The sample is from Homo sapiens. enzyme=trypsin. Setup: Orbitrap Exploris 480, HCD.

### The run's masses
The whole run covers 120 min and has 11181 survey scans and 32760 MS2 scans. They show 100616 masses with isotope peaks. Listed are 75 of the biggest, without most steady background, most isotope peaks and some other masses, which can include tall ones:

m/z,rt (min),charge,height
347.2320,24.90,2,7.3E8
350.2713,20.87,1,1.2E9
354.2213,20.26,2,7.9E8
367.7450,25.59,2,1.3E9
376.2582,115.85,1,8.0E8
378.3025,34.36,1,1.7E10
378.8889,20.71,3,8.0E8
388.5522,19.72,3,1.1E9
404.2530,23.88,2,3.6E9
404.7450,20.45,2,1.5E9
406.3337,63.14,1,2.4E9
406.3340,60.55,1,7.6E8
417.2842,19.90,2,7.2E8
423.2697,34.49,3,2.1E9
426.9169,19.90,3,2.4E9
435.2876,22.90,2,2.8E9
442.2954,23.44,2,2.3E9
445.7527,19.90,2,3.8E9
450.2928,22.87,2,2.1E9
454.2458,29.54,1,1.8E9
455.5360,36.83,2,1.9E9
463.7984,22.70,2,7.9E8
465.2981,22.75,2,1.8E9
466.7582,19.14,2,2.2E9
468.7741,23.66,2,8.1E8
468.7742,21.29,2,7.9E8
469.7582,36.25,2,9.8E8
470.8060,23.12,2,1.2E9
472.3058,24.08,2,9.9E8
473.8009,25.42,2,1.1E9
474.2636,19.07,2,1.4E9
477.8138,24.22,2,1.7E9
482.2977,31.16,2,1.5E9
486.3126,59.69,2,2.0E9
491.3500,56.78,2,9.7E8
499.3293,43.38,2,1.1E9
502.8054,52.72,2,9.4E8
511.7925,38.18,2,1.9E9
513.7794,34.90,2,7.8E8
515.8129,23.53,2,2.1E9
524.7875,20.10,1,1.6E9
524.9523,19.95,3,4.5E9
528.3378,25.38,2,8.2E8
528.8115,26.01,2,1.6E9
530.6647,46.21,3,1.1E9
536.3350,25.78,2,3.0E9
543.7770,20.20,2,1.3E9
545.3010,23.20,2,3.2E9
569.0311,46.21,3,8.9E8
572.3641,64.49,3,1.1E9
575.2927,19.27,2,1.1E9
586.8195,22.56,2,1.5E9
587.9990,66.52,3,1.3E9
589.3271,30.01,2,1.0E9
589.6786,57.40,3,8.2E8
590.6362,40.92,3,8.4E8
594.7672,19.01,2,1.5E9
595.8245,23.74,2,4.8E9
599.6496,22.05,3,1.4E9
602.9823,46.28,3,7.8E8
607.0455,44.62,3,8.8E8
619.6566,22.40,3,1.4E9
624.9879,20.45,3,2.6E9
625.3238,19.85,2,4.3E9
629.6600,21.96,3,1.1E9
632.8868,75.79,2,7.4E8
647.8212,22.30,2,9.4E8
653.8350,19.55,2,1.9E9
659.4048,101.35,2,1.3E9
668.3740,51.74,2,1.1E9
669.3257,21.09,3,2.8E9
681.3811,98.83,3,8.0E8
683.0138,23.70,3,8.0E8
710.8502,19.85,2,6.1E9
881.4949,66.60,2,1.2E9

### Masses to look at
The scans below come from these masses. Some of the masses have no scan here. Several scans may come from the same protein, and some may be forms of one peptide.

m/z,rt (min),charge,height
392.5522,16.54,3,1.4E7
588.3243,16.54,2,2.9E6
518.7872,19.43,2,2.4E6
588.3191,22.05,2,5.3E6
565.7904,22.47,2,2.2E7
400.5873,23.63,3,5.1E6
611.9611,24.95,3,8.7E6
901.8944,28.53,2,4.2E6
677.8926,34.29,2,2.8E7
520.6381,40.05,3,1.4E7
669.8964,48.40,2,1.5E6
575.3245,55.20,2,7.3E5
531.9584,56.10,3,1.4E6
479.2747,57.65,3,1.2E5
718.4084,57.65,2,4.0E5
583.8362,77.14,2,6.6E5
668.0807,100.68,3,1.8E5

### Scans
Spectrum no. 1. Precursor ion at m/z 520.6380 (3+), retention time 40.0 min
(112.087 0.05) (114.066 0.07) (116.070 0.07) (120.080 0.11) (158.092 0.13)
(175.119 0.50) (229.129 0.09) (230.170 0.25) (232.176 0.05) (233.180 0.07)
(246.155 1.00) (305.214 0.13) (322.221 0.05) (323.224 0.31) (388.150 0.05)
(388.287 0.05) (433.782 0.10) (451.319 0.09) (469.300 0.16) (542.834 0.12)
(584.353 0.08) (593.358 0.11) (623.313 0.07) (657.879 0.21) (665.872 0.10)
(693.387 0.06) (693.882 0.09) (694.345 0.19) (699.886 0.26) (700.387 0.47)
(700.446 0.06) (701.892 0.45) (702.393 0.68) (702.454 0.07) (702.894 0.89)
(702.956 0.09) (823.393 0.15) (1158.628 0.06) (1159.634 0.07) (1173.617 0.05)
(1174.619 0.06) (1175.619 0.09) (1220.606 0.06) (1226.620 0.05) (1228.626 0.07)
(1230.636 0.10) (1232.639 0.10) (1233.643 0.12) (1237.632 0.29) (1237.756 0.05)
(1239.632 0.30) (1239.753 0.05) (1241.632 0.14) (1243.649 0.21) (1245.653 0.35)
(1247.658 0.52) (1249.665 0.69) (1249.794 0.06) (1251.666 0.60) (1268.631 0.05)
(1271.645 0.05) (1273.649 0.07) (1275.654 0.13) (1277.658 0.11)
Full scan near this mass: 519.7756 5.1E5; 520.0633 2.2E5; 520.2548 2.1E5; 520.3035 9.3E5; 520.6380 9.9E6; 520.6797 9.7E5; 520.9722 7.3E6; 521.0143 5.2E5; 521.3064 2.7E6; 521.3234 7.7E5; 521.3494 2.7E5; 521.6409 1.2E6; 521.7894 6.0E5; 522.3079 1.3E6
Sequence: [TMTpro]-K[TMTpro]EAFTEAR (confidence 99%)
Source protein: Integrin alpha-1 (ITGA1, P56199)
Peak labels: 175.12: y1, 246.16: y2, 623.31: y5, 694.35: y6, 823.39: y7, 433.78: b2^2, 469.30: b3^2, 542.83: b4^2, 593.36: b5^2, 657.88: b6^2, 158.09: y1-17, 229.13: y2-17, 584.35: b5-18^2, 112.09: R-17 immonium, 120.08: F immonium, 305.21: whole tag

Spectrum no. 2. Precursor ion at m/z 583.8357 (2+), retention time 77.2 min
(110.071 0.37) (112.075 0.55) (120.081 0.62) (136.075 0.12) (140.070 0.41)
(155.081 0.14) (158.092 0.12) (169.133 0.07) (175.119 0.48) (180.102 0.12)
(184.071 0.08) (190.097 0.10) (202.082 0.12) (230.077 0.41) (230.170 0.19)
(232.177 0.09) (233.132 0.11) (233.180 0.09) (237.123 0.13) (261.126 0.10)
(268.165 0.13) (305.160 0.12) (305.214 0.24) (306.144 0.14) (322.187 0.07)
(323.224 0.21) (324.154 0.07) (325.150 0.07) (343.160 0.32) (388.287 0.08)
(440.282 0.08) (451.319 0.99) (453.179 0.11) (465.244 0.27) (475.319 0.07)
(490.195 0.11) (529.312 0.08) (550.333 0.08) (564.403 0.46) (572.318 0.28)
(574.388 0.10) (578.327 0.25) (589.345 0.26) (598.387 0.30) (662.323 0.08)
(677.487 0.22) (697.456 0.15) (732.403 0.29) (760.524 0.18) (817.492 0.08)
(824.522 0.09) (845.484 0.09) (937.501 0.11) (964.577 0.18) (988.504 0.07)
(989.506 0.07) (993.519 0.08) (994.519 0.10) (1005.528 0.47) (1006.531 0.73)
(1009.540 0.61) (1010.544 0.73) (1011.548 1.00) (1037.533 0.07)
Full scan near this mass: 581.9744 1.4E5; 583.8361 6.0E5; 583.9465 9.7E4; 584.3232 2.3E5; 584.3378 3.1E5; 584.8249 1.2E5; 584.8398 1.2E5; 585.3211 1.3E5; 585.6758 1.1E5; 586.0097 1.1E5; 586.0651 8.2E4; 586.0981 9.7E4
Sequence: [TMTpro]-C[Carbamidomethyl]IPGIFR (confidence 95%)
Source protein: Prolow-density lipoprotein receptor-related protein 1 (LRP1, Q07954)
Peak labels: 175.12: y1, 322.19: y2, 589.35: y5, 465.24: b1, 578.33: b2, 732.40: b4, 845.48: b5, 158.09: y1-17, 305.16: y2-17, 572.32: y5-17, 550.33: a2, 817.49: a5, 120.08: F immonium, 305.21: whole tag

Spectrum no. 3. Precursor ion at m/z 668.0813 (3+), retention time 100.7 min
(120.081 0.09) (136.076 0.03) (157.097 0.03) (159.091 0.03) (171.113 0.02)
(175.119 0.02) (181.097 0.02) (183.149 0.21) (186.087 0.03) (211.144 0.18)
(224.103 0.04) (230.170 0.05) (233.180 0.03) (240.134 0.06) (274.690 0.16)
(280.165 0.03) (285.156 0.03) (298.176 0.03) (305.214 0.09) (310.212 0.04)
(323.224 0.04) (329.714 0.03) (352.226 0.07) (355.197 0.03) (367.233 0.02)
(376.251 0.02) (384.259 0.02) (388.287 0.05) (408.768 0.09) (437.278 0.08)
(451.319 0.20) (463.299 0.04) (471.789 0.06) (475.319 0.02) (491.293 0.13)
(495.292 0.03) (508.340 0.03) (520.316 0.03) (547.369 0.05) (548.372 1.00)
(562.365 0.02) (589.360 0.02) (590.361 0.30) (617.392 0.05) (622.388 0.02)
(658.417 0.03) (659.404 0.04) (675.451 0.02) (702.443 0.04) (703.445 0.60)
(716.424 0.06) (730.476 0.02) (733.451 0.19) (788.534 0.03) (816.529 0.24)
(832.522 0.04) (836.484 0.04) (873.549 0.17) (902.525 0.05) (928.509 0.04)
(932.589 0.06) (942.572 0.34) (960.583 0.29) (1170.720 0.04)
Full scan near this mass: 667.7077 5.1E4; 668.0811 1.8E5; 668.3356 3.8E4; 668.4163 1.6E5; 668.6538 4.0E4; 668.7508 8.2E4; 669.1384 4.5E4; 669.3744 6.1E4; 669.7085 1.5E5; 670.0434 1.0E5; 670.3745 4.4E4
Sequence: [TMTpro]-WVLIGSPLVGQPK[TMTpro] (confidence 99%)
Source protein: Integrin alpha-1 (ITGA1, P56199)
Peak labels: 451.32: y1, 548.37: y2, 274.69: y2^2, 733.45: y4, 367.23: y4^2, 832.52: y5, 491.29: b1, 590.36: b2, 703.45: b3, 816.53: b4, 873.55: b5, 960.58: b6, 1170.72: b8, 658.42: y3-18, 659.40: y3-17, 716.42: y4-17, 942.57: b6-18, 463.30: a1, 562.37: a2, 675.45: a3, 788.53: a4, 932.59: a6, 157.10: internal VG, 171.11: internal IG, 183.15: internal PL-28, 186.09: internal GQ, 211.14: internal PL, 280.17: internal SPL-18, 285.16: internal VGQ, 298.18: internal SPL, 310.21: internal PLV, 355.20: internal IGSP, 495.29: internal PLVGQ, 159.09: W immonium, 305.21: whole tag

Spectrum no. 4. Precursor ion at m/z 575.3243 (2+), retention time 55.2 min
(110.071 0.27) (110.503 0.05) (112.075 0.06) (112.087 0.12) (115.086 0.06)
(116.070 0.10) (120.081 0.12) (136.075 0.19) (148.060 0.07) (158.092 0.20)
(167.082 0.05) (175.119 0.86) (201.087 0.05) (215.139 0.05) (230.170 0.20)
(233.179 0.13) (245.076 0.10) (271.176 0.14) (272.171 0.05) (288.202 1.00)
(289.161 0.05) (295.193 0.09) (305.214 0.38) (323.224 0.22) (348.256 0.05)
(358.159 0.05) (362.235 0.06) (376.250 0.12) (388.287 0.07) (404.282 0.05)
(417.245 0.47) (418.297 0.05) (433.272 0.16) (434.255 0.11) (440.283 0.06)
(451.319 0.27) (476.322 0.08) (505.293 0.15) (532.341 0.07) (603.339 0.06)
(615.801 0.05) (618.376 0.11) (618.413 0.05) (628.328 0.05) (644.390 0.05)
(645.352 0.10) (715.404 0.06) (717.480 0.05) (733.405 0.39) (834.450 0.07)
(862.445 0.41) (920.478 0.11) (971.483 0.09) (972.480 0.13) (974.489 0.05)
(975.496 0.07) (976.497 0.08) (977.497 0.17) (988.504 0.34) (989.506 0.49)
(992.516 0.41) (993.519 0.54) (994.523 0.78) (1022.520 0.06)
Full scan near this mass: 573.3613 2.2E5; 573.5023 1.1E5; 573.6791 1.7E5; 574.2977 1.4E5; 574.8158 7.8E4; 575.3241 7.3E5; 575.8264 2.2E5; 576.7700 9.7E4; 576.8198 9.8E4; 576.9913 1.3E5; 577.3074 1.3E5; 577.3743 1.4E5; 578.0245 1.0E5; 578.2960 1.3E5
Sequence: [TMTpro]-AELDELR (confidence 98%)
Source protein: Huntingtin-interacting protein 1 (HIP1, O00291)
Peak labels: 175.12: y1, 288.20: y2, 417.25: y3, 645.35: y5, 376.25: b1, 505.29: b2, 618.38: b3, 733.41: b4, 862.45: b5, 158.09: y1-17, 271.18: y2-17, 628.33: y5-17, 348.26: a1, 834.45: a5, 358.16: internal ELD, 112.09: R-17 immonium, 305.21: whole tag

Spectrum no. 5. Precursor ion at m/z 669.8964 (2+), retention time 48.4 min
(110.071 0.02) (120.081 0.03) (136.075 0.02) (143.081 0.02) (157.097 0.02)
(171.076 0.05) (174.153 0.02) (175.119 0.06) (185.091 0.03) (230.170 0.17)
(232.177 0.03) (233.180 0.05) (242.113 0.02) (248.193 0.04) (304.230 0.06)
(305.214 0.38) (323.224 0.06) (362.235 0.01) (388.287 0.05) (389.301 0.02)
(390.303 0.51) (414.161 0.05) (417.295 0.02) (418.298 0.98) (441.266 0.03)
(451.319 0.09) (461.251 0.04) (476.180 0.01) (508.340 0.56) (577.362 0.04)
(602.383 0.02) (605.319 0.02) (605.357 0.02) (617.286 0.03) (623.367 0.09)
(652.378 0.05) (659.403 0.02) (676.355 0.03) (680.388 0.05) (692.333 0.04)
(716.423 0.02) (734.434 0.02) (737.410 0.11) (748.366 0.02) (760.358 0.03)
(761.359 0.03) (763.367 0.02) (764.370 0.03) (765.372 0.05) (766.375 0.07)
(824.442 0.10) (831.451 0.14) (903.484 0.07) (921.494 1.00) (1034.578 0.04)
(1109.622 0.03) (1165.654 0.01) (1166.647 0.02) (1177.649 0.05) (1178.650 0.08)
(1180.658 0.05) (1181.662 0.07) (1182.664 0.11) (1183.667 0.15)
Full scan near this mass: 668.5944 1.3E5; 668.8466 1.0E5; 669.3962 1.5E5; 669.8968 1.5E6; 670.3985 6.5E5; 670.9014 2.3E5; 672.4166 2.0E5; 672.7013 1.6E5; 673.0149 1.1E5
Sequence: [TMTpro]-IPSGGDGK[TMTpro] (confidence 99%)
Source protein: Integrin alpha-1 (ITGA1, P56199)
Peak labels: 451.32: y1, 508.34: y2, 623.37: y3, 680.39: y4, 737.41: y5, 824.44: y6, 921.49: y7, 461.25: y7^2, 418.30: b1, 602.38: b3, 659.40: b4, 716.42: b5, 831.45: b6, 605.36: y3-18, 903.48: y7-18, 390.30: a1, 157.10: internal PS-28, 185.09: internal PS, 242.11: internal PSG, 414.16: internal PSGGD, 305.21: whole tag

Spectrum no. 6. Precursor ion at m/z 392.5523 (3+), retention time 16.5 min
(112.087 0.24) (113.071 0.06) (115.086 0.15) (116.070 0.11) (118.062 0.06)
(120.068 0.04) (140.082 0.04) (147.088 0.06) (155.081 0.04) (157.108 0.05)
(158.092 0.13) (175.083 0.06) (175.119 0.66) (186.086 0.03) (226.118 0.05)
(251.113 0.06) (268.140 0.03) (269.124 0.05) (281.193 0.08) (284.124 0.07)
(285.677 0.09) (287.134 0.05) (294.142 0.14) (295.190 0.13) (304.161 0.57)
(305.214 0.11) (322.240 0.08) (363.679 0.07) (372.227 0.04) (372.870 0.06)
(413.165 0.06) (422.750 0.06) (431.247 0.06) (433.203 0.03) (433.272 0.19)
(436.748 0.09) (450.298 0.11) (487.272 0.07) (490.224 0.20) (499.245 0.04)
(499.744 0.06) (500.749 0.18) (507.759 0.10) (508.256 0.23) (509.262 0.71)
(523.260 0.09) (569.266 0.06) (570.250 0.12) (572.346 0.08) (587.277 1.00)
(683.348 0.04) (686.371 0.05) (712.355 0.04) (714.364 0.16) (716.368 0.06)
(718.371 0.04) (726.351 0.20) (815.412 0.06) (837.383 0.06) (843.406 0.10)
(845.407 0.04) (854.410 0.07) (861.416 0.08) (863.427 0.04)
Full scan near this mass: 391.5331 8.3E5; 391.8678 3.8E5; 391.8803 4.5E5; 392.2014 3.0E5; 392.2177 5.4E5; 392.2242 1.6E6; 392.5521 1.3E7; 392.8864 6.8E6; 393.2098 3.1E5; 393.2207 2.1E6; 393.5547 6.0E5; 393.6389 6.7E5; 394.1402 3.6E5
Sequence: [TMTpro]-QRPGEER (confidence 99%)
Source protein: Extracellular matrix protein 2 (ECM2, O94769)
Peak labels: 175.12: y1, 304.16: y2, 433.20: y3, 490.22: y4, 587.28: y5, 294.14: y5^2, 433.27: b1, 295.19: b2^2, 372.23: b4^2, 436.75: b5^2, 157.11: y1-18, 158.09: y1-17, 287.13: y2-17, 569.27: y5-18, 570.25: y5-17, 726.35: y6-17, 363.68: y6-17^2, 572.35: b2-17, 155.08: internal PG, 284.12: internal PGE, 413.17: internal PGEE, 112.09: R-17 immonium, 305.21: whole tag

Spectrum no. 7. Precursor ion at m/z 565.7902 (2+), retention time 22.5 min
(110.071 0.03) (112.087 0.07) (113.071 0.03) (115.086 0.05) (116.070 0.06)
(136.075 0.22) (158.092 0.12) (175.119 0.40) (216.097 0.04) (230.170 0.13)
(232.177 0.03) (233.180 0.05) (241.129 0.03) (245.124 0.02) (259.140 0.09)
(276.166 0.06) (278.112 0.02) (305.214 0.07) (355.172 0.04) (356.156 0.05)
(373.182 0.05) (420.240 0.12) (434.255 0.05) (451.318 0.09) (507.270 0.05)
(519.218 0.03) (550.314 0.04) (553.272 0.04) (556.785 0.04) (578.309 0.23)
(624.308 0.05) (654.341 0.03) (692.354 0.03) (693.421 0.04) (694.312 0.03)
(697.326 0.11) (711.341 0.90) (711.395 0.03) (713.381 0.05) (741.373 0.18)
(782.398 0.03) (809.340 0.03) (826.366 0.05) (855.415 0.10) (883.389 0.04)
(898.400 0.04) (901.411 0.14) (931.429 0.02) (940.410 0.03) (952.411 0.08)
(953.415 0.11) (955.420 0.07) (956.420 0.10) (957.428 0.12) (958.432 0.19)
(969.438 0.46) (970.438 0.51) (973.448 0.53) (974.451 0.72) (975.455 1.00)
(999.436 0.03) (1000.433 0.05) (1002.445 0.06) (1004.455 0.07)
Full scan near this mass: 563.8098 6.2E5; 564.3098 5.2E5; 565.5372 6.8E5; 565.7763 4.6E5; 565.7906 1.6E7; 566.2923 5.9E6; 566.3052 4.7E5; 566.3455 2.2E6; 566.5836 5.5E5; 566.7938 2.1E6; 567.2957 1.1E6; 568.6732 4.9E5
Sequence: [TMTpro]-DSAYNTR (confidence 99%)
Source protein: Integrin alpha-1 (ITGA1, P56199)
Peak labels: 175.12: y1, 276.17: y2, 553.27: y4, 624.31: y5, 711.34: y6, 420.24: b1, 507.27: b2, 578.31: b3, 741.37: b4, 855.42: b5, 158.09: y1-17, 259.14: y2-17, 373.18: y3-17, 694.31: y6-17, 550.31: a3, 713.38: a4, 556.79: parent-18^2, 112.09: R-17 immonium, 136.08: Y immonium, 305.21: whole tag

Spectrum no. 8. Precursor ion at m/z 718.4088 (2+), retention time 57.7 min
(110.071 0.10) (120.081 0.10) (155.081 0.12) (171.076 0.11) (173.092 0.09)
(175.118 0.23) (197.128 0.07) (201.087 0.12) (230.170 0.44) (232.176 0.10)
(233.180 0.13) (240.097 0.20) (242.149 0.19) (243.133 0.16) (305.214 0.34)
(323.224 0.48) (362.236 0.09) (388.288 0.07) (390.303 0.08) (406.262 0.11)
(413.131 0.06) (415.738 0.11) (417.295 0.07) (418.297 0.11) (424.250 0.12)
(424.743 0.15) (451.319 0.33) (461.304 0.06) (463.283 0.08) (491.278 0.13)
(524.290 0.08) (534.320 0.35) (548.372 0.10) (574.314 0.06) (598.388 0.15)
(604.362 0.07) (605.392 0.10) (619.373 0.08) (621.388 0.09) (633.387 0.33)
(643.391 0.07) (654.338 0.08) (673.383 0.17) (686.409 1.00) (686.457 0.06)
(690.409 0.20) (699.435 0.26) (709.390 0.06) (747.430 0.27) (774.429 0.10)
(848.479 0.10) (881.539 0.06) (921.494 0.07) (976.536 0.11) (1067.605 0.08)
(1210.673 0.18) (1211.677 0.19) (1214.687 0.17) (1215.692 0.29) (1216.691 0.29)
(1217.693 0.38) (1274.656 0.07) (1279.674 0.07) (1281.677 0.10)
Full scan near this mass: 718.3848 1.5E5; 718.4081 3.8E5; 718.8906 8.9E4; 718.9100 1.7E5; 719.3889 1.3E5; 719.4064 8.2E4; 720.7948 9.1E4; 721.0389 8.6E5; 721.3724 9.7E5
Sequence: [TMTpro]-GEM[Oxidation]VTFK[TMTpro] (confidence 90%)
Source protein: Integrin alpha-1 (ITGA1, P56199)
Peak labels: 451.32: y1, 598.39: y2, 699.44: y3, 362.24: b1, 491.28: b2, 881.54: y5-64, 574.31: b3-64, 673.38: b4-64, 774.43: b5-64, 921.49: b6-64, 463.28: a2, 686.41: parent-64^2, 120.08: F immonium, 305.21: whole tag

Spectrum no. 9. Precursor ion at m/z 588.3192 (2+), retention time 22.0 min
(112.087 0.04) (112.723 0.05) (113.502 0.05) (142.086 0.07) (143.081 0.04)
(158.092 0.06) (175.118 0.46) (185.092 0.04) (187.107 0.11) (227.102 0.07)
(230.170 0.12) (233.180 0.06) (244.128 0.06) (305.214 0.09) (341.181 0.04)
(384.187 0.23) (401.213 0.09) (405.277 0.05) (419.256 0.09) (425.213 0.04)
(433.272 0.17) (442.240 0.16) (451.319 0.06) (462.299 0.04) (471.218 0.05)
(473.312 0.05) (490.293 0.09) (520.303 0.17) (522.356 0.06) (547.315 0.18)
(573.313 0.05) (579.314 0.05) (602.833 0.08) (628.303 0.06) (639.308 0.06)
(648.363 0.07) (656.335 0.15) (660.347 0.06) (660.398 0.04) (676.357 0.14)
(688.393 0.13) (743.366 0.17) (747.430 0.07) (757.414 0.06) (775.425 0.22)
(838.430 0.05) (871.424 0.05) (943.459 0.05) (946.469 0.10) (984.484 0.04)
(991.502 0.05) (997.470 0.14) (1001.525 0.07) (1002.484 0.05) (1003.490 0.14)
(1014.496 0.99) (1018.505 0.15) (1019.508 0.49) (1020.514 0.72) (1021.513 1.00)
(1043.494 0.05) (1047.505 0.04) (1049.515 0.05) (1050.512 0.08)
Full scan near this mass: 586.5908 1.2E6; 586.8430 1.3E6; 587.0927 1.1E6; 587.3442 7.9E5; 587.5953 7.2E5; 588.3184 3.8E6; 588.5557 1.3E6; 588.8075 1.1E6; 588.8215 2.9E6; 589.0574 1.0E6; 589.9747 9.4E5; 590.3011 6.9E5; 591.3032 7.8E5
Sequence: [TMTpro]-QSPASPER (confidence 98%)
Source protein: Keratin, type I cytoskeletal 13 (KRT13, P13646) (or a close relative), a common contaminant
Peak labels: 175.12: y1, 401.21: y3, 656.34: y6, 743.37: y7, 433.27: b1, 520.30: b2, 688.39: b4, 775.43: b5, 1001.53: b7, 158.09: y1-17, 384.19: y3-17, 471.22: y4-17, 639.31: y6-17, 757.41: b5-18, 984.48: b7-17, 405.28: a1, 660.40: a4, 747.43: a5, 579.31: parent-18^2, 112.09: R-17 immonium, 305.21: whole tag

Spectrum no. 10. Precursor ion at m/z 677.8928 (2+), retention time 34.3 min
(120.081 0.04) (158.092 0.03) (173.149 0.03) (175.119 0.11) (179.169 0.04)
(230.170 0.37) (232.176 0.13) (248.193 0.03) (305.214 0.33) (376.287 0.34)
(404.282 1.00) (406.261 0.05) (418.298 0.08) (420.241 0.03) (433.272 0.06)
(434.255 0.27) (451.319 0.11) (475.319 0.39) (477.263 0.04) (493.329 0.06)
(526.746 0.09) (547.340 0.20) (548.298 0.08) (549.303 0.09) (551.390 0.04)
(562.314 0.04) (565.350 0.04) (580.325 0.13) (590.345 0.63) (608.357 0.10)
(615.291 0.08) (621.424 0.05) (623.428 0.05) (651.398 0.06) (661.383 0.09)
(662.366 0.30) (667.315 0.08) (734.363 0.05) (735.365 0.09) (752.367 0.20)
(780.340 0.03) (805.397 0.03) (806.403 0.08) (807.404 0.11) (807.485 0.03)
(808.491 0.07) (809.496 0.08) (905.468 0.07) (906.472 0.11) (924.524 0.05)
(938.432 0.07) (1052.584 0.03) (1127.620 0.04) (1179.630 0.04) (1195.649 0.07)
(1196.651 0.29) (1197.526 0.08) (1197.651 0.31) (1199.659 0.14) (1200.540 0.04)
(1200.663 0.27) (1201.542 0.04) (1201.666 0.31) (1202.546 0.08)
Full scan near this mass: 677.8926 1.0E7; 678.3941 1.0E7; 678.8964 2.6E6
Sequence: [TMTpro]-ENDAAVK[TMTpro] (confidence 50%) / [TMTpro]-EENGAVK[TMTpro] (confidence 40%)
Source protein: Spermatogenesis-associated protein 17 (SPATA17, Q96L03), if the peptide is right
Peak labels (top candidate): 451.32: y1, 621.42: y3, 807.49: y5, 434.26: b1, 548.30: b2, 734.36: b4, 805.40: b5, 406.26: a1, 305.21: whole tag

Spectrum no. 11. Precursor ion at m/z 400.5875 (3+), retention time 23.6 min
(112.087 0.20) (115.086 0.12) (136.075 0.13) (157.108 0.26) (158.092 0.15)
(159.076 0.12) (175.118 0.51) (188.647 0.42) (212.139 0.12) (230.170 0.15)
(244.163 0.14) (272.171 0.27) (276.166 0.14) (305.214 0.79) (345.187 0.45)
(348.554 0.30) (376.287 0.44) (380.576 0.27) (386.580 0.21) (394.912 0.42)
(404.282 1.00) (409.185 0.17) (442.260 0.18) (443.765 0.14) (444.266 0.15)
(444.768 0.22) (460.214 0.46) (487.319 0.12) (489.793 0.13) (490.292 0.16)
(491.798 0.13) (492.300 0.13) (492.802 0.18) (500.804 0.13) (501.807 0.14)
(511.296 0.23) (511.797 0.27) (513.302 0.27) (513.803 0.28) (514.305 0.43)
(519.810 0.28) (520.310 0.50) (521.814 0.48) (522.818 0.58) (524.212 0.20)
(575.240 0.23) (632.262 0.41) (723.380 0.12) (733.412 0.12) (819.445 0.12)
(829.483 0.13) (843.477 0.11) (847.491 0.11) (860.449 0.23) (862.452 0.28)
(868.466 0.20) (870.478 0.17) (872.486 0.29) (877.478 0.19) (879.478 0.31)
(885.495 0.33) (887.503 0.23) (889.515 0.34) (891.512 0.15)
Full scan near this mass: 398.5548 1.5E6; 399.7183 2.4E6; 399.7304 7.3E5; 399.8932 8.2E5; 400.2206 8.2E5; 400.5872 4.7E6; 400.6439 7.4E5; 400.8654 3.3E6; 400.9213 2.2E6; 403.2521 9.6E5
Sequence: no confident match

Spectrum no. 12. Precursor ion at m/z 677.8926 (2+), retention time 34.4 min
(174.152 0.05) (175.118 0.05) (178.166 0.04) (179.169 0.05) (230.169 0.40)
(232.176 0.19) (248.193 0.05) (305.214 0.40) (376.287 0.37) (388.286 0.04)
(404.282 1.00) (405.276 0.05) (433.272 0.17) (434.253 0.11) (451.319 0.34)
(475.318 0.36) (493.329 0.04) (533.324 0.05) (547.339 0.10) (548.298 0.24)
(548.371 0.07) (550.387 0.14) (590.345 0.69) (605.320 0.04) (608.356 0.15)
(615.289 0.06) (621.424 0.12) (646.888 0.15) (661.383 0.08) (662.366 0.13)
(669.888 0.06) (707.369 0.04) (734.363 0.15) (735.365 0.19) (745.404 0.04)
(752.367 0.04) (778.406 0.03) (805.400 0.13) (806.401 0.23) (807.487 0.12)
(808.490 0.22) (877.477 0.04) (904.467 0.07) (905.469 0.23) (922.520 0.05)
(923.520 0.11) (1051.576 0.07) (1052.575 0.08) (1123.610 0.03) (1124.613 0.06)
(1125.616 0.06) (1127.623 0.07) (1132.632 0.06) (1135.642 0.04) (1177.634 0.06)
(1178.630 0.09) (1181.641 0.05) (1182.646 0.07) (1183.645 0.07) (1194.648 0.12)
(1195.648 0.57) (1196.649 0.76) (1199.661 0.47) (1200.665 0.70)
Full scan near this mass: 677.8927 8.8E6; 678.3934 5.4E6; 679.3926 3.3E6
Sequence: [TMTpro]-ENDAAVK[TMTpro] (confidence 80%) / [TMTpro]-EENGAVK[TMTpro] (confidence 10%)
Source protein: Spermatogenesis-associated protein 17 (SPATA17, Q96L03), if the peptide is right
Peak labels (top candidate): 451.32: y1, 550.39: y2, 621.42: y3, 807.49: y5, 434.25: b1, 548.30: b2, 734.36: b4, 805.40: b5, 904.47: b6, 305.21: whole tag

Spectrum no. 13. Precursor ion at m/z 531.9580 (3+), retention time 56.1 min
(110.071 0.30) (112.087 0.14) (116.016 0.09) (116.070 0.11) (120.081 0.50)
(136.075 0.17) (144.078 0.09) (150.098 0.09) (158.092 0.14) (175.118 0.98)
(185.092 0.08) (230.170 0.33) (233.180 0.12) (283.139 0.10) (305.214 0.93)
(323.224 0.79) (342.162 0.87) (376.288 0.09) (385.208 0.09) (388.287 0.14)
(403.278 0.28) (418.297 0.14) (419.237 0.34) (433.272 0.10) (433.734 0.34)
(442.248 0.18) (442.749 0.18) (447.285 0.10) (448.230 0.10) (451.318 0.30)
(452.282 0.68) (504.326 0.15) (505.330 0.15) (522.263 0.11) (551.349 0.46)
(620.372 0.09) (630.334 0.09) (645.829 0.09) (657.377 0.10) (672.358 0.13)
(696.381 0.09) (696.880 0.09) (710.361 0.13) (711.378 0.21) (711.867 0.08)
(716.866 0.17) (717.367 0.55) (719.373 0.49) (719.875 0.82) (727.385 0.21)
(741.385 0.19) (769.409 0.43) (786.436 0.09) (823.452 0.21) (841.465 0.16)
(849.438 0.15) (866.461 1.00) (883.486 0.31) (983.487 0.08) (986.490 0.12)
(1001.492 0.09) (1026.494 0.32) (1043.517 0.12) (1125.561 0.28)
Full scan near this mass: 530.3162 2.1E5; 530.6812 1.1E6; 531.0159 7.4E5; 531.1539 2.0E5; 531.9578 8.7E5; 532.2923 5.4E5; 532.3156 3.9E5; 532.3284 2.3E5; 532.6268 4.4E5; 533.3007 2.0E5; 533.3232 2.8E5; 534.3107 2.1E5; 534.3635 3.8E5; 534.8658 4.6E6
Sequence: [TMTpro]-FVC[Carbamidomethyl]PPNRPFR (confidence 99%)
Source protein: Prolow-density lipoprotein receptor-related protein 1 (LRP1, Q07954)
Peak labels: 175.12: y1, 419.24: y3, 786.44: y6, 883.49: y7, 442.25: y7^2, 1043.52: y8, 522.26: y8^2, 452.28: b1, 551.35: b2, 711.38: b3, 158.09: y1-17, 672.36: y5-17, 769.41: y6-17, 385.21: y6-17^2, 866.46: y7-17, 433.73: y7-17^2, 1026.49: y8-17, 1125.56: y9-17, 112.09: R-17 immonium, 120.08: F immonium, 305.21: whole tag, 442.75: y7^2+i

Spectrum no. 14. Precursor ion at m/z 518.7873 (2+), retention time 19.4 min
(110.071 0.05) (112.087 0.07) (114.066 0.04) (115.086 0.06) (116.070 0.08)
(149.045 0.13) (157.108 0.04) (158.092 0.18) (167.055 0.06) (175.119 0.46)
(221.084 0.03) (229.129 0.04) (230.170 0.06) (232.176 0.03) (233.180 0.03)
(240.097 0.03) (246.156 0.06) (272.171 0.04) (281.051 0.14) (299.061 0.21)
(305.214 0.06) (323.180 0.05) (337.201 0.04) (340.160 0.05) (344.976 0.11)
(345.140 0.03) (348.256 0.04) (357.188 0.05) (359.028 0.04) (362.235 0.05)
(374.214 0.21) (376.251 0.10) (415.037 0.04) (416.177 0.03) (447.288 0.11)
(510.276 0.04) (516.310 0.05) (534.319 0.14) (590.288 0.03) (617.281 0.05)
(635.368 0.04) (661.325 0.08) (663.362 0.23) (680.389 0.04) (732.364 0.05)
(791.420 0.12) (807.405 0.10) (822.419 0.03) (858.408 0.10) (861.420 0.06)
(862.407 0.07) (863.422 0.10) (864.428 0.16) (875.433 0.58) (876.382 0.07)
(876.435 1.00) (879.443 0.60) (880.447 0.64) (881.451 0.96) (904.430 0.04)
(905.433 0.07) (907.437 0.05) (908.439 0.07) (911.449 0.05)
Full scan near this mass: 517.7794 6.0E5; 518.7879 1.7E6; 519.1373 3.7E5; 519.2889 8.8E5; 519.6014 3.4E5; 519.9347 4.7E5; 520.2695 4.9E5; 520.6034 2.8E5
Sequence: [TMTpro]-AASEQAR (confidence 99%)
Source protein: NF-kappa-B essential modulator (IKBKG, Q9Y6K9)
Peak labels: 175.12: y1, 246.16: y2, 374.21: y3, 590.29: y5, 661.33: y6, 376.25: b1, 447.29: b2, 534.32: b3, 663.36: b4, 791.42: b5, 157.11: y1-18, 158.09: y1-17, 229.13: y2-17, 357.19: y3-17, 516.31: b3-18, 348.26: a1, 635.37: a4, 510.28: parent-17^2, 345.14: internal SEQ, 416.18: internal ASEQ, 112.09: R-17 immonium, 305.21: whole tag

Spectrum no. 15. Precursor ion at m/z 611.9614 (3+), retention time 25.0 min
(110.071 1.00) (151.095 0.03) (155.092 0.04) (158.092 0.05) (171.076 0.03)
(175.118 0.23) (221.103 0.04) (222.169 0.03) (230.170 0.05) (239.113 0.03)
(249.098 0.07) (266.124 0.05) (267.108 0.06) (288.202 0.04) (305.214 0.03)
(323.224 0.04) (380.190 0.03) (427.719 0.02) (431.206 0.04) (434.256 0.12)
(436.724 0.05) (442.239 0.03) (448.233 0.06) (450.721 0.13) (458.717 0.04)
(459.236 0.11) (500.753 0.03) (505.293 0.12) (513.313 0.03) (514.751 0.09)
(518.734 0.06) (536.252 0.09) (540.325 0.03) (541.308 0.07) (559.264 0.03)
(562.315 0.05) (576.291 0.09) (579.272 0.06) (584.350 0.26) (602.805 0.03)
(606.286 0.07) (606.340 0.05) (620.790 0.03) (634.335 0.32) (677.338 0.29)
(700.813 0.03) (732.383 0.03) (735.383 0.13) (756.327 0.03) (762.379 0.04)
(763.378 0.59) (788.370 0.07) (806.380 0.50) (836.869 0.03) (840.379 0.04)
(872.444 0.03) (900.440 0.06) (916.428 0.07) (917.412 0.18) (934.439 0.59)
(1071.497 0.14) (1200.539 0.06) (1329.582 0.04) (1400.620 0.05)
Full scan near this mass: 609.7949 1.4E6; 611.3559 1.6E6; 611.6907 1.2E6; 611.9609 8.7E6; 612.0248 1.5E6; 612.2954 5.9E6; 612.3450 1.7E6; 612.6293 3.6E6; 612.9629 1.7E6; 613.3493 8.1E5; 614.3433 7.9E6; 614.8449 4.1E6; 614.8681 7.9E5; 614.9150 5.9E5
Sequence: [TMTpro]-EAEEHQETQC[Carbamidomethyl]LR (confidence 99%)
Source protein: Retinoic acid receptor responder protein 2 (RARRES2, Q99969)
Peak labels: 175.12: y1, 288.20: y2, 448.23: y3, 576.29: y4, 677.34: y5, 806.38: y6, 934.44: y7, 1071.50: y8, 536.25: y8^2, 1200.54: y9, 1329.58: y10, 1400.62: y11, 700.81: y11^2, 434.26: b1, 505.29: b2, 634.34: b3, 763.38: b4, 900.44: b5, 450.72: b5^2, 514.75: b6^2, 579.27: b7^2, 158.09: y1-17, 431.21: y3-17, 559.26: y4-17, 788.37: y6-18, 916.43: y7-18, 917.41: y7-17, 458.72: y7-18^2, 620.79: b8-18^2, 606.34: a3, 735.38: a4, 872.44: a5, 606.29: parent-17^3, 239.11: internal EH-28, 249.10: internal EH-18, 266.12: internal HQ, 267.11: internal EH, 110.07: H immonium, 305.21: whole tag

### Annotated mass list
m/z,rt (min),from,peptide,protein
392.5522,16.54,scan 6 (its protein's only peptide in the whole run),[TMTpro]-QRPGEER,ECM2 (rests on one peptide)
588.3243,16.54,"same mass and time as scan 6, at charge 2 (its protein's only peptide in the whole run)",[TMTpro]-QRPGEER,ECM2 (rests on one peptide)
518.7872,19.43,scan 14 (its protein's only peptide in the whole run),[TMTpro]-AASEQAR,IKBKG (rests on one peptide)
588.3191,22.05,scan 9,[TMTpro]-QSPASPER,"KRT13 (or a close relative), a contaminant"
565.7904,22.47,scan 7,[TMTpro]-DSAYNTR,ITGA1
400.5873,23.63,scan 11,unassigned,-
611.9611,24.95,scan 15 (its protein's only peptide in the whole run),[TMTpro]-EAEEHQETQC[Carbamidomethyl]LR,RARRES2 (rests on one peptide)
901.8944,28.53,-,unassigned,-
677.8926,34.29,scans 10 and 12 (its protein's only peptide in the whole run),[TMTpro]-ENDAAVK[TMTpro] (uncertain),"SPATA17, if the peptide is right (rests on one peptide)"
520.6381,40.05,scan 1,[TMTpro]-K[TMTpro]EAFTEAR,ITGA1
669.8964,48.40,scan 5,[TMTpro]-IPSGGDGK[TMTpro],ITGA1
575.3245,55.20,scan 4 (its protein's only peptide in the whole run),[TMTpro]-AELDELR,HIP1 (rests on one peptide)
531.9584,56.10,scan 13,[TMTpro]-FVC[Carbamidomethyl]PPNRPFR,LRP1
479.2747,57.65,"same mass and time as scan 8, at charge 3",[TMTpro]-GEM[Oxidation]VTFK[TMTpro],ITGA1
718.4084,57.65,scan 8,[TMTpro]-GEM[Oxidation]VTFK[TMTpro],ITGA1
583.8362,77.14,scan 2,[TMTpro]-C[Carbamidomethyl]IPGIFR,LRP1
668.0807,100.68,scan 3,[TMTpro]-WVLIGSPLVGQPK[TMTpro],ITGA1

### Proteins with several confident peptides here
- Scans 1, 3, 5, 7 and 8: 5 peptides of Integrin alpha-1 (ITGA1, P56199). These scans cover residues 61-73, 259-266, 621-628, 850-856 and 896-902 of its 1179 residues.
- Scans 2 and 13: 2 peptides of Prolow-density lipoprotein receptor-related protein 1 (LRP1, Q07954). These scans cover residues 3426-3432 and 3693-3702 of its 4544 residues.